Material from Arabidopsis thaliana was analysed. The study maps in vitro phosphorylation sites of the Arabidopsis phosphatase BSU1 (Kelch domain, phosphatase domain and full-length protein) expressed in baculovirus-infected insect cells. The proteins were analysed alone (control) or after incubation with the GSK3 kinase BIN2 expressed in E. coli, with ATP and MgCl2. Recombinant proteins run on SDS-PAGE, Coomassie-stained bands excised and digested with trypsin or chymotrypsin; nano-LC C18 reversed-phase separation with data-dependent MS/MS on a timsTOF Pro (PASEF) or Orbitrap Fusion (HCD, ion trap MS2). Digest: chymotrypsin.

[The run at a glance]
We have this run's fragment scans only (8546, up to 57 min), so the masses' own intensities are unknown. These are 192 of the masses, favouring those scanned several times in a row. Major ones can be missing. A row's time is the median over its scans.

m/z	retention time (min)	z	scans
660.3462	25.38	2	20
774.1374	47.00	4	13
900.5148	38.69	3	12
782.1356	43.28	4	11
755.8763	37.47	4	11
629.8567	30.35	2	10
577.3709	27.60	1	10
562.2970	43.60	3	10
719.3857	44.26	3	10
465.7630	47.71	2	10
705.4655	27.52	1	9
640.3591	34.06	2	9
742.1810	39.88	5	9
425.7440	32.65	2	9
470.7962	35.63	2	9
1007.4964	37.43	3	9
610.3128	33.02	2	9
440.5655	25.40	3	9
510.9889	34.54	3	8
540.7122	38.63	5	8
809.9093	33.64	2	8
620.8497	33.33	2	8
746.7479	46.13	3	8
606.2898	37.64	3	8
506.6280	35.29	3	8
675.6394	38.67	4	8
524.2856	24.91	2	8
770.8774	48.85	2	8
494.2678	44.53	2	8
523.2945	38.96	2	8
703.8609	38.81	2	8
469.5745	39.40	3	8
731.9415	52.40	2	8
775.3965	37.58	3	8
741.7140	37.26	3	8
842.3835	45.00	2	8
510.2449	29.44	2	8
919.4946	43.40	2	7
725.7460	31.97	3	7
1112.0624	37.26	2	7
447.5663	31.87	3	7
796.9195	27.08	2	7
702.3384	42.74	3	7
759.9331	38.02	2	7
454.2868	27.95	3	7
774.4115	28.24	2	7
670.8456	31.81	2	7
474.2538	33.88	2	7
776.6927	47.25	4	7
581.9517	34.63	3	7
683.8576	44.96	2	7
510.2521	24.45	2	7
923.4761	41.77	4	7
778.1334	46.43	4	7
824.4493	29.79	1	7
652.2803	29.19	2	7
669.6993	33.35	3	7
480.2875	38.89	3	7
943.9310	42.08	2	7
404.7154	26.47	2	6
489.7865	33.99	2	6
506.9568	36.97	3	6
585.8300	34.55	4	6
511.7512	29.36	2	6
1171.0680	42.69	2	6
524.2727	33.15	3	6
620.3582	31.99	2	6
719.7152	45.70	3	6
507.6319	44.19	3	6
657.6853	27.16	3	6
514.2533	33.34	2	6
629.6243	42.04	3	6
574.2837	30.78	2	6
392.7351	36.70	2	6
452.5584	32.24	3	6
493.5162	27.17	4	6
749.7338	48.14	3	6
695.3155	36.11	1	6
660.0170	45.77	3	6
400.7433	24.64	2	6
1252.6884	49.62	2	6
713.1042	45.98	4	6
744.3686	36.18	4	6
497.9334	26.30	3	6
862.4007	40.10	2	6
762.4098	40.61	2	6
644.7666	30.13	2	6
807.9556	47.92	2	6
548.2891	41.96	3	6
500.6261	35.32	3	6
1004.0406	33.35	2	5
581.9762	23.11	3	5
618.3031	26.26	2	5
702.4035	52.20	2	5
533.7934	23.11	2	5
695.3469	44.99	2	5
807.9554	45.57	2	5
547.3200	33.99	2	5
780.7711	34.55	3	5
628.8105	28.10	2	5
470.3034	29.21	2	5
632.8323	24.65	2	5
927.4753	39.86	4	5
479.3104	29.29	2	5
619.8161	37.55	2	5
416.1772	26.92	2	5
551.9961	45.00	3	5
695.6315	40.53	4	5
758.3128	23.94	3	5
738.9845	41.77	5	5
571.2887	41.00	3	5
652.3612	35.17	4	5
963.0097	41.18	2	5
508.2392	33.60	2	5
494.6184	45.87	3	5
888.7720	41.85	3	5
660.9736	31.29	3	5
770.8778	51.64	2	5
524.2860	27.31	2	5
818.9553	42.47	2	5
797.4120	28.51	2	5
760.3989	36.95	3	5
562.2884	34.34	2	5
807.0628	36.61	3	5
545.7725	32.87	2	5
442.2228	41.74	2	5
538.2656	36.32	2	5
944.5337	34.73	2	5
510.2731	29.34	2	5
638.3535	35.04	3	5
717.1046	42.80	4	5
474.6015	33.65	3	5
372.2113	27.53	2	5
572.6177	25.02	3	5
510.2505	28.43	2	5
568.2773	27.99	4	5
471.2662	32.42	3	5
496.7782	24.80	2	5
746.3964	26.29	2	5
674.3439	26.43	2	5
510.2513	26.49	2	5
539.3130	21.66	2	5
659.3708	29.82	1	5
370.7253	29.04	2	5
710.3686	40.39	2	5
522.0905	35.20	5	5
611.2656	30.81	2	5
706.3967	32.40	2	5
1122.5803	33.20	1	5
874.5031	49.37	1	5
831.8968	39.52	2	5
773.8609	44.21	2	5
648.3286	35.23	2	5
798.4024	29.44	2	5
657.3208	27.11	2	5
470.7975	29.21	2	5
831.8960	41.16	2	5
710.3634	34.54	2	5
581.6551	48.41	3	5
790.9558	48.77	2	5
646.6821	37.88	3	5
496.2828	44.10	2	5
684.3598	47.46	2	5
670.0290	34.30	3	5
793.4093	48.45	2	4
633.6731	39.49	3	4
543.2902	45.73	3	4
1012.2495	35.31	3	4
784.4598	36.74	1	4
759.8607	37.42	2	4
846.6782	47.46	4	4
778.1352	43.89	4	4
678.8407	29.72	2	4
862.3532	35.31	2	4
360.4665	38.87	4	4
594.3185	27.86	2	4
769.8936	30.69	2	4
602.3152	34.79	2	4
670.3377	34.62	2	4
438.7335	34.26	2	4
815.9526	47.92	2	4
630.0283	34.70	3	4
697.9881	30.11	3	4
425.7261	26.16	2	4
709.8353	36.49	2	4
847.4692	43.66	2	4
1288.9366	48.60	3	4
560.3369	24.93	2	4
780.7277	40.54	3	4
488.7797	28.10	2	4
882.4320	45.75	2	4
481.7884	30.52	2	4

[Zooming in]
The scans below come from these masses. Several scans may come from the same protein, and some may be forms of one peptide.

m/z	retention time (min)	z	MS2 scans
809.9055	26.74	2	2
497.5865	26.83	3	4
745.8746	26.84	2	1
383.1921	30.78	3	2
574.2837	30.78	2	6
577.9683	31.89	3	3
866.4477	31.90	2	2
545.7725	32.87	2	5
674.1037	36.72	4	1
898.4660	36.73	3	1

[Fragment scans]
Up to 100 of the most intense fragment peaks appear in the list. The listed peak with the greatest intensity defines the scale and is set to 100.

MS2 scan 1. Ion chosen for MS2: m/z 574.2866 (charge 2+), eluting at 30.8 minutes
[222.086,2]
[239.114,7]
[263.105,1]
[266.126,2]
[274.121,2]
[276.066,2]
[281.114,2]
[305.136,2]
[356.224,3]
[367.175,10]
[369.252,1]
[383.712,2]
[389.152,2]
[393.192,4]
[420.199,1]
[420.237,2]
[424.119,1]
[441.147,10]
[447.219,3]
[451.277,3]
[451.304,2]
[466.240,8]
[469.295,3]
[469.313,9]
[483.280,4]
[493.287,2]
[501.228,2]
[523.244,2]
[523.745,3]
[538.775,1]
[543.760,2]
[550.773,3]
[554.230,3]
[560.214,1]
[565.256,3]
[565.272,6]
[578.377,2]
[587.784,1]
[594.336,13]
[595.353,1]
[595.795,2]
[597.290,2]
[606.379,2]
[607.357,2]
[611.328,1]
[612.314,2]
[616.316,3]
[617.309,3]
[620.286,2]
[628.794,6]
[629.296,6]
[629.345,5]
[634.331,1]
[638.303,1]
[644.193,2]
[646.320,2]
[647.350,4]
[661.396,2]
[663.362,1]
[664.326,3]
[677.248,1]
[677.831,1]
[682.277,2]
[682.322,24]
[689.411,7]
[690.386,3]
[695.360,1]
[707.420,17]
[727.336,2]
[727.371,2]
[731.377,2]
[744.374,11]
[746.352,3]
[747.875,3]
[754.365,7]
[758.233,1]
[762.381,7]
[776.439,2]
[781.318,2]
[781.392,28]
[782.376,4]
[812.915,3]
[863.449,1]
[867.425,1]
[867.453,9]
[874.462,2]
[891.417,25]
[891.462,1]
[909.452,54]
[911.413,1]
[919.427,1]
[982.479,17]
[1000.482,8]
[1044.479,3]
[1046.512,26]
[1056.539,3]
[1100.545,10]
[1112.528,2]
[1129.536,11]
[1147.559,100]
Candidate sequences:
- THQVKIC(cam)DF | weak, 50%
- THQVKLC(cam)DF | weak, 50%
I/L variants: identical fragment masses.
Source protein: Shaggy-related protein kinase eta (ASK7, Q39011) (or a close relative)
Peak labels (best match): 239.114 b2; 263.105 y2-H2O; 266.126 int HQ; 274.121 int IC(cam); 276.066 int C(cam)D; 281.114 y2; 367.175 b3; 389.152 int IC(cam)D; 441.147 y3; 466.240 b4; 469.313 int QVKI; 493.287 int HQVK; 554.230 y4; 565.272 p-H2O^2; 594.336 b5; 682.322 y5; 689.411 b6-H2O; 707.420 b6; 781.392 y6; 867.453 b7; 909.452 y7; 982.479 b8; 1046.512 y8; 1147.559 p

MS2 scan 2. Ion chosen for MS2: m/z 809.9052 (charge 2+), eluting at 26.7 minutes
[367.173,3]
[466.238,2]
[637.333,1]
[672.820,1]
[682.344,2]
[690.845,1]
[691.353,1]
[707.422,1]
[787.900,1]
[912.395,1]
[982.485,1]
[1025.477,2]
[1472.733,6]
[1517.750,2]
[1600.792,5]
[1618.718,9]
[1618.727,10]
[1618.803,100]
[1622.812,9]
Candidate sequences:
- THQVKIC(cam)DFGSAKQ | strong, 90%
Source protein: Shaggy-related protein kinase eta (ASK7, Q39011)
Peak labels: 367.173 b3; 466.238 b4; 637.333 y6; 672.820 b12^2; 682.344 y12-NH3^2; 690.845 y12^2; 691.353 y12^2 isotope; 707.422 b6; 912.395 y8; 982.485 b8; 1025.477 y9; 1472.733 b13; 1517.750 y13; 1618.803 p

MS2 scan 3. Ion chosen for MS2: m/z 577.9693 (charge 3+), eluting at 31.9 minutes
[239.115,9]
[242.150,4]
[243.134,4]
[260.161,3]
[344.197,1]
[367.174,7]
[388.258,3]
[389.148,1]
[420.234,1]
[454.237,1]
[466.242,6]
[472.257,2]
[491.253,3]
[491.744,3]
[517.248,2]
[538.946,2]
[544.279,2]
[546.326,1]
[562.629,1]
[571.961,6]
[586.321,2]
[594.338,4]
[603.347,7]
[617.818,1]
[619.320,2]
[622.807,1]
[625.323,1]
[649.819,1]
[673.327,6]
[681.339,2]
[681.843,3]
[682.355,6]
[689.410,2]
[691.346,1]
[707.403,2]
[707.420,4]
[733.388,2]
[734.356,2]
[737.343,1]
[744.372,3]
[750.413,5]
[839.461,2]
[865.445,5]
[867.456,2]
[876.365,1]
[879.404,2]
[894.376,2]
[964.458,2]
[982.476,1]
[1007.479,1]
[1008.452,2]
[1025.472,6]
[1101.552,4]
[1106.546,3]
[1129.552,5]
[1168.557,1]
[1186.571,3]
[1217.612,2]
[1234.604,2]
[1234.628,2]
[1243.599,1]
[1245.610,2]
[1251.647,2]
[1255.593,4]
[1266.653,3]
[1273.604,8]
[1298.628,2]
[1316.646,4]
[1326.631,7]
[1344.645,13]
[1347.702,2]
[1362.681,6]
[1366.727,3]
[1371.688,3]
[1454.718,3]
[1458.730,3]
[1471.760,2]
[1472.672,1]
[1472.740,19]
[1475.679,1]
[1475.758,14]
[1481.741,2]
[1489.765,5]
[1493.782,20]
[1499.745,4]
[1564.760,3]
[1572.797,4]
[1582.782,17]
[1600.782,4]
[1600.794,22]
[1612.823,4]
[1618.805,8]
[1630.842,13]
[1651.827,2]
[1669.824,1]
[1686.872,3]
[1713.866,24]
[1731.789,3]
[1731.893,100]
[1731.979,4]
Relative to scan 2, this peptide measures about 113.09 Da heavier. The peaks in common include that scan's b3, b4, b6, b8 and b13. Shifted by that mass: that scan's y6 to 750.413 (y7 here), y8 to 1025.472 (y9 here), y13 to 1630.842 (y14 here).
Candidate sequences:
- THQVKIC(cam)DFGSAKQL | very strong, 99%
Source protein: Shaggy-related protein kinase eta (ASK7, Q39011)
Peak labels: 239.115 b2; 242.150 y2-H2O; 243.134 y2-NH3; 260.161 y2; 344.197 int GSAK; 367.174 b3; 388.258 y3; 389.148 int IC(cam)D; 466.242 b4; 491.744 b8^2; 517.248 int KIC(cam)D; 546.326 y5; 571.961 p-H2O^3; 586.321 y6-NH3; 594.338 b5; 603.347 y6; 625.323 y11-NH3^2; 689.410 b6-H2O; 707.420 b6; 733.388 y7-NH3; 750.413 y7; 839.461 a7; 865.445 y8; 867.456 b7; 982.476 b8; 1008.452 y9-NH3; 1025.472 y9; 1101.552 a9; 1129.552 b9; 1168.557 b10-H2O; 1186.571 b10; 1245.610 a11; 1255.593 b11-H2O; 1266.653 y11; 1273.604 b11; 1316.646 a12; 1326.631 b12-H2O; 1344.645 b12; 1347.702 y12-H2O; 1454.718 b13-H2O; 1472.740 b13; 1493.782 y13; 1572.797 a14; 1582.782 b14-H2O; 1600.794 b14; 1612.823 y14-H2O; 1630.842 y14; 1731.893 p

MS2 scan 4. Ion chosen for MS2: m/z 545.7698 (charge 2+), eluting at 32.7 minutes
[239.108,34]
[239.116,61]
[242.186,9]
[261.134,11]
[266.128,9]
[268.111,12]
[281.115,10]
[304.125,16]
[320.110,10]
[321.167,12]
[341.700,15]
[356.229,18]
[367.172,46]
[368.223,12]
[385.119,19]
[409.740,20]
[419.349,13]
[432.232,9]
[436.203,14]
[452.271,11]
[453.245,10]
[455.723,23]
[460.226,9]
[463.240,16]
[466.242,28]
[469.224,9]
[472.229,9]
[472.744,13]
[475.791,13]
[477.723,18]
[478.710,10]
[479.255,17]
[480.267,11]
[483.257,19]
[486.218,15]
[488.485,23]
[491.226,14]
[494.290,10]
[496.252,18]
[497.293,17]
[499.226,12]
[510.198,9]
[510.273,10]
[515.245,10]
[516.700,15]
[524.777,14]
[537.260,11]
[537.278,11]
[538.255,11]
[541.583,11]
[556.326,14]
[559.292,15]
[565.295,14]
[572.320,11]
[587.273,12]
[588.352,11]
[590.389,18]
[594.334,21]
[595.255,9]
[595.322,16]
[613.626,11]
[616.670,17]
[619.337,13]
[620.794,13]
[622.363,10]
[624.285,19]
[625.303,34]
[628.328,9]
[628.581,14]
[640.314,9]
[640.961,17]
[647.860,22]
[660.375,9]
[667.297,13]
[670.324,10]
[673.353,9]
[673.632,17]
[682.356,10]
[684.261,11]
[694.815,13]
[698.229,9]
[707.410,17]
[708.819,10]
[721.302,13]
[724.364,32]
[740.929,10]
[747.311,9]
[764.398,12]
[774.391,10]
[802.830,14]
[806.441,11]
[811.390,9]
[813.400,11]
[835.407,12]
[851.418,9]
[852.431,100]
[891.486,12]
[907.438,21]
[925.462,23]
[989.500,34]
Candidate sequences:
- THQVKICDF | weak, 50%
- THQVKLCDF | weak, 50%
I/L variants: identical fragment masses.
Source protein: Shaggy-related protein kinase eta (ASK7, Q39011) (or a close relative)
Peak labels (best match): 239.116 b2; 281.115 y2; 356.229 int QVK; 367.172 b3; 460.226 int KICD; 463.240 b8^2; 466.242 b4; 537.260 p-NH3^2; 594.334 b5; 625.303 y5; 707.410 b6; 724.364 y6; 835.407 y7-NH3; 852.431 y7; 907.438 b8-H2O; 925.462 b8; 989.500 y8

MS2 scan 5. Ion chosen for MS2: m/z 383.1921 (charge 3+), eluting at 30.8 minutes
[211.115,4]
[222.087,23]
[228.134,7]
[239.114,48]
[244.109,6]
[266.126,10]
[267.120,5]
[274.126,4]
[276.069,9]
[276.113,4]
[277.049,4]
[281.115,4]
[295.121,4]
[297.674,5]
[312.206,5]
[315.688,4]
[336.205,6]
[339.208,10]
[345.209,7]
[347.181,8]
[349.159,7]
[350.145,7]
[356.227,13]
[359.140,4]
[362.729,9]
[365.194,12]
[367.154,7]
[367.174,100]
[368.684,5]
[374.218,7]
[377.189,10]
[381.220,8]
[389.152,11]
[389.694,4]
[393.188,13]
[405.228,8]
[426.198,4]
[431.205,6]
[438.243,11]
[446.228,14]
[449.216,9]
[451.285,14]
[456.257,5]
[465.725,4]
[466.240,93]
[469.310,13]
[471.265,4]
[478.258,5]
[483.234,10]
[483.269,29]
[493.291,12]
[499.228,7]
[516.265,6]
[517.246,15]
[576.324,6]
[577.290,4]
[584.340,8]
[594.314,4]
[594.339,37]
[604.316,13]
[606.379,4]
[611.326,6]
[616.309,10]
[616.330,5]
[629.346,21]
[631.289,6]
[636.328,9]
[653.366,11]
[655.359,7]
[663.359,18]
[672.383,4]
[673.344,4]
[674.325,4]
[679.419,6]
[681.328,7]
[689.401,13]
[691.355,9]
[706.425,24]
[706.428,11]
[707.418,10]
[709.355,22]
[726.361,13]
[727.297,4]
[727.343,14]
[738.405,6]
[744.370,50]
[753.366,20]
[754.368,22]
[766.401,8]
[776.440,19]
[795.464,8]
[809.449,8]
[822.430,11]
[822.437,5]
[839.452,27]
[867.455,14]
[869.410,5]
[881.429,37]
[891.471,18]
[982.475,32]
Candidate sequences:
- THQVKIC(cam)DF | weak, 50%
- THQVKLC(cam)DF | weak, 50%
I/L variants: identical fragment masses.
Source protein: Shaggy-related protein kinase eta (ASK7, Q39011) (or a close relative)
Peak labels (best match): 211.115 a2; 239.114 b2; 281.115 y2; 297.674 b5^2; 345.209 b6-H2O^2; 349.159 b3-H2O; 350.145 b3-NH3; 365.194 int HQV; 367.174 b3; 377.189 p-H2O^3; 389.152 int IC(cam)D; 446.228 y7-H2O^2; 449.216 b4-NH3; 466.240 b4; 483.234 b8-NH3^2; 493.291 int HQVK; 517.246 int KIC(cam)D; 576.324 b5-H2O; 594.339 b5; 689.401 b6-H2O; 707.418 b6; 867.455 b7; 982.475 b8

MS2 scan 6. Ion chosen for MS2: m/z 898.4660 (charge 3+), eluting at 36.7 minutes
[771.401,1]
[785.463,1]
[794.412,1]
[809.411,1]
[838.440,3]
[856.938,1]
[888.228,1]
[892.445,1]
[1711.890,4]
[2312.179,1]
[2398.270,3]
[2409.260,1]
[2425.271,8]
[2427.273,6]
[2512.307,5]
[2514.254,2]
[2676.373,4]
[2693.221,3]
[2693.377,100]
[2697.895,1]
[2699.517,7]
Candidate sequences:
- THQVKIC(cam)DFGSAKQLVKGEANISY | weak, 60%
Source protein: Shaggy-related protein kinase eta (ASK7, Q39011), if the peptide is right
Peak labels: 892.445 p-H2O^3; 1711.890 y16; 2312.179 b21; 2425.271 b22; 2512.307 b23; 2693.377 p

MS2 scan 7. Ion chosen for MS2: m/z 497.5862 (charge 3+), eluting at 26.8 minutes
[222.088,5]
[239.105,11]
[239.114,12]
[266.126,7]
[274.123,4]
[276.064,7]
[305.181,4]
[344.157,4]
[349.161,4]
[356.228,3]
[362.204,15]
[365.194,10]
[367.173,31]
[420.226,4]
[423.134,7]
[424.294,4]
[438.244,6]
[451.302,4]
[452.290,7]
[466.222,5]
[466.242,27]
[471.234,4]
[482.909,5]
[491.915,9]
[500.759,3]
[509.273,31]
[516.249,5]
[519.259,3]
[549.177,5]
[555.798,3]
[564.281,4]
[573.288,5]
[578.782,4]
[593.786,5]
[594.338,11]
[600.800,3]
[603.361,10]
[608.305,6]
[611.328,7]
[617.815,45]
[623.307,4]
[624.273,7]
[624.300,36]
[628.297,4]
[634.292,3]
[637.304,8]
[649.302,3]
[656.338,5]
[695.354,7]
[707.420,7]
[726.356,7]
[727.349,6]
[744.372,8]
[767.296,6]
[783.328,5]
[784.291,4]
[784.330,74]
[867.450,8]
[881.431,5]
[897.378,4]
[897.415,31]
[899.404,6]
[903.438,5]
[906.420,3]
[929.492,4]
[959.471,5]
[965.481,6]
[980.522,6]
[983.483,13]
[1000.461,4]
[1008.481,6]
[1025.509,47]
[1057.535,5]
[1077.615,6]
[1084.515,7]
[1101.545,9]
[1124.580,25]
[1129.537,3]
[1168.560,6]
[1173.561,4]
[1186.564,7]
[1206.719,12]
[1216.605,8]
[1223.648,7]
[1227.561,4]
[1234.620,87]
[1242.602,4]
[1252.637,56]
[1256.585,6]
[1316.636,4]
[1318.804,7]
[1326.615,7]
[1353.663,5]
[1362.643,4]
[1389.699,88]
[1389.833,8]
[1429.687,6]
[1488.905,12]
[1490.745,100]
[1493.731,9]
Candidate sequences:
- THQVKLC(cam)DFGSAK | weak, 50%
- THQVKIC(cam)DFGSAK | weak, 50%
I/L variants: identical fragment masses.
Source protein: Shaggy-related protein kinase eta (ASK7, Q39011) (or a close relative)
Peak labels (best match): 239.114 b2; 266.126 int HQ; 274.123 int LC(cam); 276.064 int C(cam)D; 305.181 y3; 349.161 b3-H2O; 356.228 int QVK; 362.204 y4; 365.194 int HQV; 367.173 b3; 423.134 int C(cam)DF; 438.244 a4; 466.242 b4; 491.915 p-NH3^3; 509.273 y5; 593.786 b10^2; 594.338 b5; 617.815 y11-H2O^2; 624.300 y6; 628.297 b11-H2O^2; 637.304 b11^2; 695.354 y12^2; 707.420 b6; 767.296 y7-NH3; 784.330 y7; 867.450 b7; 897.415 y8; 1008.481 y9-NH3; 1025.509 y9; 1101.545 a9; 1124.580 y10; 1129.537 b9; 1168.560 b10-H2O; 1186.564 b10; 1234.620 y11-H2O; 1252.637 y11; 1256.585 b11-NH3; 1326.615 b12-H2O; 1389.699 y12; 1490.745 p

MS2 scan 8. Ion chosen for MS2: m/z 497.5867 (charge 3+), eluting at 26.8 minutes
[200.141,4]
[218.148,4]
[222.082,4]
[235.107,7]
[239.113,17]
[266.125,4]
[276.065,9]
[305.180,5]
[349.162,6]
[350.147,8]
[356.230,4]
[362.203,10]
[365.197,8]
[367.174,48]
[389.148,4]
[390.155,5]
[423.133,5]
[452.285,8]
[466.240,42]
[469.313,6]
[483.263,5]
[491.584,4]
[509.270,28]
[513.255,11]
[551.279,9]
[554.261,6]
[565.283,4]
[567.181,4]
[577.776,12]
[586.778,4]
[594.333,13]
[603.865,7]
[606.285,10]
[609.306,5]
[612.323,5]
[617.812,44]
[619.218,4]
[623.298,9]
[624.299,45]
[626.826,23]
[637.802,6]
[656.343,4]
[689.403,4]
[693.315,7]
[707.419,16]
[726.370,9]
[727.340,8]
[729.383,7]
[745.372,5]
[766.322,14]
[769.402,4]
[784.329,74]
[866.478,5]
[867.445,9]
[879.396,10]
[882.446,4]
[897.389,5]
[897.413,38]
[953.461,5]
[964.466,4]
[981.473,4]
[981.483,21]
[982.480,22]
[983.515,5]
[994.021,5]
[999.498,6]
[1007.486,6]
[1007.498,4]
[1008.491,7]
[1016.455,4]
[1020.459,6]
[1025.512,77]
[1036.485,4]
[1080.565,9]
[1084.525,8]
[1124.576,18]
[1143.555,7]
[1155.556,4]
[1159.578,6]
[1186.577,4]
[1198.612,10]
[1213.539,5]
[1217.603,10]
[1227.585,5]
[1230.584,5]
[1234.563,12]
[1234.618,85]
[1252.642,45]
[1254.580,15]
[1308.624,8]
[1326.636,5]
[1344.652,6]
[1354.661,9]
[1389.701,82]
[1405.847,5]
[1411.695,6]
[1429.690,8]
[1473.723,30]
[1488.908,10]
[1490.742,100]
Candidate sequences:
- THQVKLC(cam)DFGSAK | weak, 50%
- THQVKIC(cam)DFGSAK | weak, 50%
I/L variants: identical fragment masses.
Source protein: Shaggy-related protein kinase eta (ASK7, Q39011) (or a close relative)
Peak labels (best match): 200.141 y2-H2O; 218.148 y2; 239.113 b2; 266.125 int HQ; 276.065 int C(cam)D; 305.180 y3; 349.162 b3-H2O; 350.147 b3-NH3; 356.230 int QVK; 362.203 y4; 367.174 b3; 389.148 int LC(cam)D; 423.133 int C(cam)DF; 466.240 b4; 469.313 int QVKL; 491.584 p-H2O^3; 509.270 y5; 513.255 y9^2; 565.283 b9^2; 594.333 b5; 606.285 y6-H2O; 617.812 y11-H2O^2; 624.299 y6; 626.826 y11^2; 689.403 b6-H2O; 707.419 b6; 766.322 y7-H2O; 784.329 y7; 867.445 b7; 879.396 y8-H2O; 897.413 y8; 964.466 b8-H2O; 982.480 b8; 1007.498 y9-H2O; 1008.491 y9-NH3; 1025.512 y9; 1124.576 y10; 1186.577 b10; 1234.618 y11-H2O; 1252.642 y11; 1326.636 b12-H2O; 1344.652 b12; 1389.701 y12; 1490.742 p

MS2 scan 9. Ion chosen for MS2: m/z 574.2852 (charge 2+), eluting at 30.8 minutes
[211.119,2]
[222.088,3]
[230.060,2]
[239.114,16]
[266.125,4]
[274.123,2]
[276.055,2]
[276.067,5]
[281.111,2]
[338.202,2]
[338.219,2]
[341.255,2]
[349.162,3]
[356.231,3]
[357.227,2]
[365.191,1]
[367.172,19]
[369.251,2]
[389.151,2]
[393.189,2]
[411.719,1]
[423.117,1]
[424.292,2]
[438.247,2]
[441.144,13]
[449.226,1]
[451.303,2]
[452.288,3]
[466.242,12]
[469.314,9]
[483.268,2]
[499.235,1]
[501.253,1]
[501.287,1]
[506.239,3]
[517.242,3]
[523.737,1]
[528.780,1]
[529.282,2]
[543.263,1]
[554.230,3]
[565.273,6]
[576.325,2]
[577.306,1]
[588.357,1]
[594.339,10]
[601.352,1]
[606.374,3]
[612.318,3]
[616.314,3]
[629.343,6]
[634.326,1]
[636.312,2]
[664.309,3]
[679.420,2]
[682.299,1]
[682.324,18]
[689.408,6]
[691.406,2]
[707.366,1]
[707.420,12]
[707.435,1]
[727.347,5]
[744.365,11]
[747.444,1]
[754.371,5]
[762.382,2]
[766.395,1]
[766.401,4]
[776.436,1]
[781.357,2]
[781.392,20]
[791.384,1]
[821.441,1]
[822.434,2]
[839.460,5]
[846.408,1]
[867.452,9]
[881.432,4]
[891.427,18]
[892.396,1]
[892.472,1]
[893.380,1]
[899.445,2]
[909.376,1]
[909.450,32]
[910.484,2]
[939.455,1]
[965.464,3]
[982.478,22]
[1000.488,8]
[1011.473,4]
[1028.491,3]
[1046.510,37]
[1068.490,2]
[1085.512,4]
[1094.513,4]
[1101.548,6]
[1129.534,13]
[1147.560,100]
Candidate sequences:
- THQVKIC(cam)DF | weak, 50%
- THQVKLC(cam)DF | weak, 50%
I/L variants: identical fragment masses.
Source protein: Shaggy-related protein kinase eta (ASK7, Q39011) (or a close relative)
Peak labels (best match): 211.119 a2; 239.114 b2; 266.125 int HQ; 274.123 int IC(cam); 276.067 int C(cam)D; 281.111 y2; 341.255 int VKI; 349.162 b3-H2O; 356.231 int QVK; 365.191 int HQV; 367.172 b3; 389.151 int IC(cam)D; 438.247 a4; 441.144 y3; 466.242 b4; 469.314 int QVKI; 501.287 int VKIC(cam); 517.242 int KIC(cam)D; 554.230 y4; 565.273 p-H2O^2; 576.325 b5-H2O; 577.306 b5-NH3; 594.339 b5; 664.309 y5-H2O; 682.324 y5; 689.408 b6-H2O; 707.420 b6; 781.392 y6; 839.460 a7; 867.452 b7; 909.450 y7; 982.478 b8; 1028.491 y8-H2O; 1046.510 y8; 1147.560 p

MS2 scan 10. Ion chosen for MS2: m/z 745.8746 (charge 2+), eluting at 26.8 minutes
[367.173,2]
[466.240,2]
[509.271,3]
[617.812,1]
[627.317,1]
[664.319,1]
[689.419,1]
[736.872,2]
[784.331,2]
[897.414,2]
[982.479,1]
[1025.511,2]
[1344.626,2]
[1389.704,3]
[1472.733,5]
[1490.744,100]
Candidate sequences:
- THQVKLC(cam)DFGSAK | weak, 50%
- THQVKIC(cam)DFGSAK | weak, 50%
I/L variants: identical fragment masses.
Source protein: Shaggy-related protein kinase eta (ASK7, Q39011) (or a close relative)
Peak labels (best match): 367.173 b3; 466.240 b4; 509.271 y5; 617.812 y11-H2O^2; 736.872 p-H2O^2; 784.331 y7; 897.414 y8; 982.479 b8; 1025.511 y9; 1344.626 b12; 1389.704 y12; 1490.744 p

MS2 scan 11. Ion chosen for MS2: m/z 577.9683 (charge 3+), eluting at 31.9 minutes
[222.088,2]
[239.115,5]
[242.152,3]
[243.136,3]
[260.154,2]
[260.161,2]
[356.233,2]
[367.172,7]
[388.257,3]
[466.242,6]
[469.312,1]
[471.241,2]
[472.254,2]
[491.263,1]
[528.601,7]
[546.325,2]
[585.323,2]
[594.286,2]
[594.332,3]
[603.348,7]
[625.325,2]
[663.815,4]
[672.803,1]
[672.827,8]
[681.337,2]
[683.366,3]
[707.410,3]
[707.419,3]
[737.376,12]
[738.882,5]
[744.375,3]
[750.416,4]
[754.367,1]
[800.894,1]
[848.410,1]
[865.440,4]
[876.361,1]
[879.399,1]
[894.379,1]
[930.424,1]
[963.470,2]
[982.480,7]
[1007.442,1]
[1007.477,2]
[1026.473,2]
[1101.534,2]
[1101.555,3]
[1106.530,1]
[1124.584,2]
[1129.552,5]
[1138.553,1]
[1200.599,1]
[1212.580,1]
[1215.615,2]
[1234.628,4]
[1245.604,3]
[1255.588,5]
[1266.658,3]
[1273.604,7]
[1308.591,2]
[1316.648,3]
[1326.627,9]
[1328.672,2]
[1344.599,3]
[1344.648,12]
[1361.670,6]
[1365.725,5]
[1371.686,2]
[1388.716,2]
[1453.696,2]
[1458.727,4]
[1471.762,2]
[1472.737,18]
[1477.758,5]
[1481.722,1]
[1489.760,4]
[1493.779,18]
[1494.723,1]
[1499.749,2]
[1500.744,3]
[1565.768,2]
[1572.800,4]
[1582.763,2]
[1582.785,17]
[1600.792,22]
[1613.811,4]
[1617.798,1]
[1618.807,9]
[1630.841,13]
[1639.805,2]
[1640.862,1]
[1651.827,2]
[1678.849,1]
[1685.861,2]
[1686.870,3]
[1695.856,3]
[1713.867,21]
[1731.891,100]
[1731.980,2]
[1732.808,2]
The same precursor as scan 3 and at about the same time. Shared peaks include scan 3's y3, y5, y6, y7, y8, y11, y13 and y14.
Candidate sequences:
- THQVKIC(cam)DFGSAKQL | very strong, 99%
Source protein: Shaggy-related protein kinase eta (ASK7, Q39011)
Peak labels: 239.115 b2; 242.152 y2-H2O; 243.136 y2-NH3; 260.161 y2; 356.233 int QVK; 367.172 b3; 388.257 y3; 466.242 b4; 469.312 int QVKI; 546.325 y5; 594.332 b5; 603.348 y6; 625.325 y11-NH3^2; 663.815 b12-H2O^2; 672.827 b12^2; 683.366 y12^2; 707.419 b6; 738.882 y13-NH3^2; 750.416 y7; 800.894 b14^2; 848.410 y8-NH3; 865.440 y8; 982.480 b8; 1101.555 a9; 1129.552 b9; 1138.553 y10; 1245.604 a11; 1255.588 b11-H2O; 1266.658 y11; 1273.604 b11; 1316.648 a12; 1326.627 b12-H2O; 1344.648 b12; 1365.725 y12; 1472.737 b13; 1493.779 y13; 1572.800 a14; 1582.785 b14-H2O; 1600.792 b14; 1613.811 y14-NH3; 1630.841 y14; 1731.891 p

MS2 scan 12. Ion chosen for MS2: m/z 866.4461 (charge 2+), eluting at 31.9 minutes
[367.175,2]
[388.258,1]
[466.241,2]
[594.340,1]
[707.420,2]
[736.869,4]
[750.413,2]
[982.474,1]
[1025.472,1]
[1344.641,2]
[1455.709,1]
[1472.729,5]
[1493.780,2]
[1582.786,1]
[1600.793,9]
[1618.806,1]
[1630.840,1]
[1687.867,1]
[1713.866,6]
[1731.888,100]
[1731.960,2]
The same neutral mass as scan 11, in a different charge state and at about the same time. Shared peaks include that scan's b8, b12, b13, b14, y3, y7, y13 and y14.
Candidate sequences:
- THQVKIC(cam)DFGSAKQL | very strong, 99%
Source protein: Shaggy-related protein kinase eta (ASK7, Q39011)
Peak labels: 367.175 b3; 388.258 y3; 466.241 b4; 594.340 b5; 707.420 b6; 736.869 b13^2; 750.413 y7; 982.474 b8; 1025.472 y9; 1344.641 b12; 1455.709 b13-NH3; 1472.729 b13; 1493.780 y13; 1582.786 b14-H2O; 1600.793 b14; 1630.840 y14; 1731.888 p

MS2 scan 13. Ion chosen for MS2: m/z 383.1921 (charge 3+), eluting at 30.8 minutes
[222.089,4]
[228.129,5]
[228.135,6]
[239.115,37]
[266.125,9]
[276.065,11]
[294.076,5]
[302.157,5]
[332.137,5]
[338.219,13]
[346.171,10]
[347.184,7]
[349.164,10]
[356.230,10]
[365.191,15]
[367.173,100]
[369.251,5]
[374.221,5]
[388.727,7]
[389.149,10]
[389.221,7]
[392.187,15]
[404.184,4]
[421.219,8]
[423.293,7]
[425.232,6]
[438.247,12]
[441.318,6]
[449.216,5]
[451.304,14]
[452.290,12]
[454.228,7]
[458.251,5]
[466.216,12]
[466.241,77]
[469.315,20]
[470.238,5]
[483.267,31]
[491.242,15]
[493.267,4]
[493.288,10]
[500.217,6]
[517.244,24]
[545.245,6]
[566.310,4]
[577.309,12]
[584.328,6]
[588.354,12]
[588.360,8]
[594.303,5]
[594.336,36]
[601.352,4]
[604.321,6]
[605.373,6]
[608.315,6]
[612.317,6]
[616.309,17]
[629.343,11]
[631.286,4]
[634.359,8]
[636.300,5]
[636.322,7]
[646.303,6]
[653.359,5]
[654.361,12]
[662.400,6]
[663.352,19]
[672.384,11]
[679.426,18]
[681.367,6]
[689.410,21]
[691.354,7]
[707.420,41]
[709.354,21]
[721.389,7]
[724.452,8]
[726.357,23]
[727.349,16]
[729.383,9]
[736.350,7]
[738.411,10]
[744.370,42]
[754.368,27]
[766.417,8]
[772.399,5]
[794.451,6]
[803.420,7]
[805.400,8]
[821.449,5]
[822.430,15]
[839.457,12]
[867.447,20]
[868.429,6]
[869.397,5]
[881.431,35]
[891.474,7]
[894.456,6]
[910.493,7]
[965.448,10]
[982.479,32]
Candidate sequences:
- THQVKIC(cam)DF | weak, 50%
- THQVKLC(cam)DF | weak, 50%
I/L variants: identical fragment masses.
Source protein: Shaggy-related protein kinase eta (ASK7, Q39011) (or a close relative)
Peak labels (best match): 239.115 b2; 349.164 b3-H2O; 356.230 int QVK; 365.191 int HQV; 367.173 b3; 389.149 int IC(cam)D; 438.247 a4; 449.216 b4-NH3; 466.241 b4; 469.315 int QVKI; 493.288 int HQVK; 517.244 int KIC(cam)D; 577.309 b5-NH3; 594.336 b5; 679.426 a6; 689.410 b6-H2O; 707.420 b6; 839.457 a7; 867.447 b7; 965.448 b8-NH3; 982.479 b8

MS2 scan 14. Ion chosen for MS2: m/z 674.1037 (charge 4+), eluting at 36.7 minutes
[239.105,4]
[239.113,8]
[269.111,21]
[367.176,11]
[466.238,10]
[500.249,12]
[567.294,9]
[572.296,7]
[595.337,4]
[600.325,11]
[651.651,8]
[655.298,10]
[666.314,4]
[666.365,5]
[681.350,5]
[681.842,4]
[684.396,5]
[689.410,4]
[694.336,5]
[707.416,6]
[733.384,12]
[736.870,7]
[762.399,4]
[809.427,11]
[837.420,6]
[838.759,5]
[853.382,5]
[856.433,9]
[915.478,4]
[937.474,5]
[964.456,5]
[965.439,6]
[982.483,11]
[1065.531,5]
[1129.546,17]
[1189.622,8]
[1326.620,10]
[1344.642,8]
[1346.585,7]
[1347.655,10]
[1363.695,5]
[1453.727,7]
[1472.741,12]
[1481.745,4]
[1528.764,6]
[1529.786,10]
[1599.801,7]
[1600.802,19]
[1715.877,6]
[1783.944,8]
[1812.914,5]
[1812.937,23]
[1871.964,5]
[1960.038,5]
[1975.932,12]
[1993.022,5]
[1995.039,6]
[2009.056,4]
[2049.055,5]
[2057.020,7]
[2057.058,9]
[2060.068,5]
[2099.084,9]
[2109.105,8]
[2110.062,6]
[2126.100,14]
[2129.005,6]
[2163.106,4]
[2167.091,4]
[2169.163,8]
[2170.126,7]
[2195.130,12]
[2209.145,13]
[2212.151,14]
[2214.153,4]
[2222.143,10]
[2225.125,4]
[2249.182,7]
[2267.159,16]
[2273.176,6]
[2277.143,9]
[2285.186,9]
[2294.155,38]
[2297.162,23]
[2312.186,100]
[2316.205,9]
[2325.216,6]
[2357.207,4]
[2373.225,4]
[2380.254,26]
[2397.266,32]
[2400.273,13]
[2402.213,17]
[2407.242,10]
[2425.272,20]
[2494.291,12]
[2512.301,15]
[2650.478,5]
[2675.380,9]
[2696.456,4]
Relative to scan 3, the neutral mass is about 961.50 Da heavier. Recurring here: scan 3's b3, b4, b6, b8, b9, b12, b13 and b14.
Candidate sequences:
- THQVKIC(cam)DFGSAKQLVKGEANISY | very strong, 99%
Source protein: Shaggy-related protein kinase eta (ASK7, Q39011)
Peak labels: 239.113 b2; 269.111 y2; 367.176 b3; 466.238 b4; 666.365 y12-H2O^2; 689.410 b6-H2O; 707.416 b6; 733.384 b20^3; 736.870 b13^2; 964.456 b8-H2O; 965.439 b8-NH3; 982.483 b8; 1129.546 b9; 1326.620 b12-H2O; 1344.642 b12; 1472.741 b13; 1600.802 b14; 1812.937 b16; 2109.105 b19-H2O; 2110.062 b19-NH3; 2294.155 b21-H2O; 2312.186 b21; 2397.266 a22; 2407.242 b22-H2O; 2425.272 b22; 2494.291 b23-H2O; 2512.301 b23

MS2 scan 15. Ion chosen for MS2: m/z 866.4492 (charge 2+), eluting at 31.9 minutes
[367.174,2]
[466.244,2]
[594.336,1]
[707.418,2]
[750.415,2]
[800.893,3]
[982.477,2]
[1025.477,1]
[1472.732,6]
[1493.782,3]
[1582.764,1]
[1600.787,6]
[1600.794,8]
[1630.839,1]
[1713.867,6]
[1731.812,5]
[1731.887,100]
Same neutral mass as scan 11, in a different charge state and at about the same time. Shared peaks include scan 11's b6, b8, b13, b14, b14^2, y7, y13 and y14.
Candidate sequences:
- THQVKIC(cam)DFGSAKQL | very strong, 99%
Source protein: Shaggy-related protein kinase eta (ASK7, Q39011)
Peak labels: 367.174 b3; 466.244 b4; 594.336 b5; 707.418 b6; 750.415 y7; 800.893 b14^2; 982.477 b8; 1025.477 y9; 1472.732 b13; 1493.782 y13; 1582.764 b14-H2O; 1600.787 b14; 1630.839 y14; 1731.887 p

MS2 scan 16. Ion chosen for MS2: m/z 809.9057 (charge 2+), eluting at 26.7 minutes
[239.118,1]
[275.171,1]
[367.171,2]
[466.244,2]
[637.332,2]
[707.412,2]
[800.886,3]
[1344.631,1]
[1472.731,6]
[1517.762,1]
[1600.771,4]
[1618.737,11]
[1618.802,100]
The same precursor as scan 2 and at about the same time. Recurring here: scan 2's b3, b4, b6, b13, y6 and y13.
Candidate sequences:
- THQVKIC(cam)DFGSAKQ | very strong, 99%
Source protein: Shaggy-related protein kinase eta (ASK7, Q39011)
Peak labels: 239.118 b2; 275.171 y2; 367.171 b3; 466.244 b4; 637.332 y6; 707.412 b6; 800.886 p-H2O^2; 1344.631 b12; 1472.731 b13; 1517.762 y13; 1618.802 p

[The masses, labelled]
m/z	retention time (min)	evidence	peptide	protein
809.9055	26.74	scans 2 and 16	THQVKIC(cam)DFGSAKQ	ASK7
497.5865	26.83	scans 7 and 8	THQVKLC(cam)DFGSAK (I or L uncertain)	ASK7 (or a close relative)
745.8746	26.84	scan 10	THQVKLC(cam)DFGSAK (I or L uncertain)	ASK7 (or a close relative)
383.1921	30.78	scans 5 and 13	THQVKIC(cam)DF (I or L uncertain)	ASK7 (or a close relative)
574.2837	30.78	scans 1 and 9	THQVKIC(cam)DF (I or L uncertain)	ASK7 (or a close relative)
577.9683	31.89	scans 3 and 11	THQVKIC(cam)DFGSAKQL	ASK7
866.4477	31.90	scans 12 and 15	THQVKIC(cam)DFGSAKQL	ASK7
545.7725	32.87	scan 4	THQVKICDF (I or L uncertain)	ASK7 (or a close relative)
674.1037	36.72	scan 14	THQVKIC(cam)DFGSAKQLVKGEANISY	ASK7
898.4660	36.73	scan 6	THQVKIC(cam)DFGSAKQLVKGEANISY (uncertain)	ASK7, if the peptide is right

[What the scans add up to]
- Scans 1, 2, 3, 4, 5, 7, 8, 9, 10, 11, 12, 13, 14, 15 and 16: 5 peptides of Shaggy-related protein kinase eta (ASK7, Q39011). These scans cover residues 177-200 of its 380 residues. 2 of the peptides could also come from a close relative. Scan 6 may belong here too.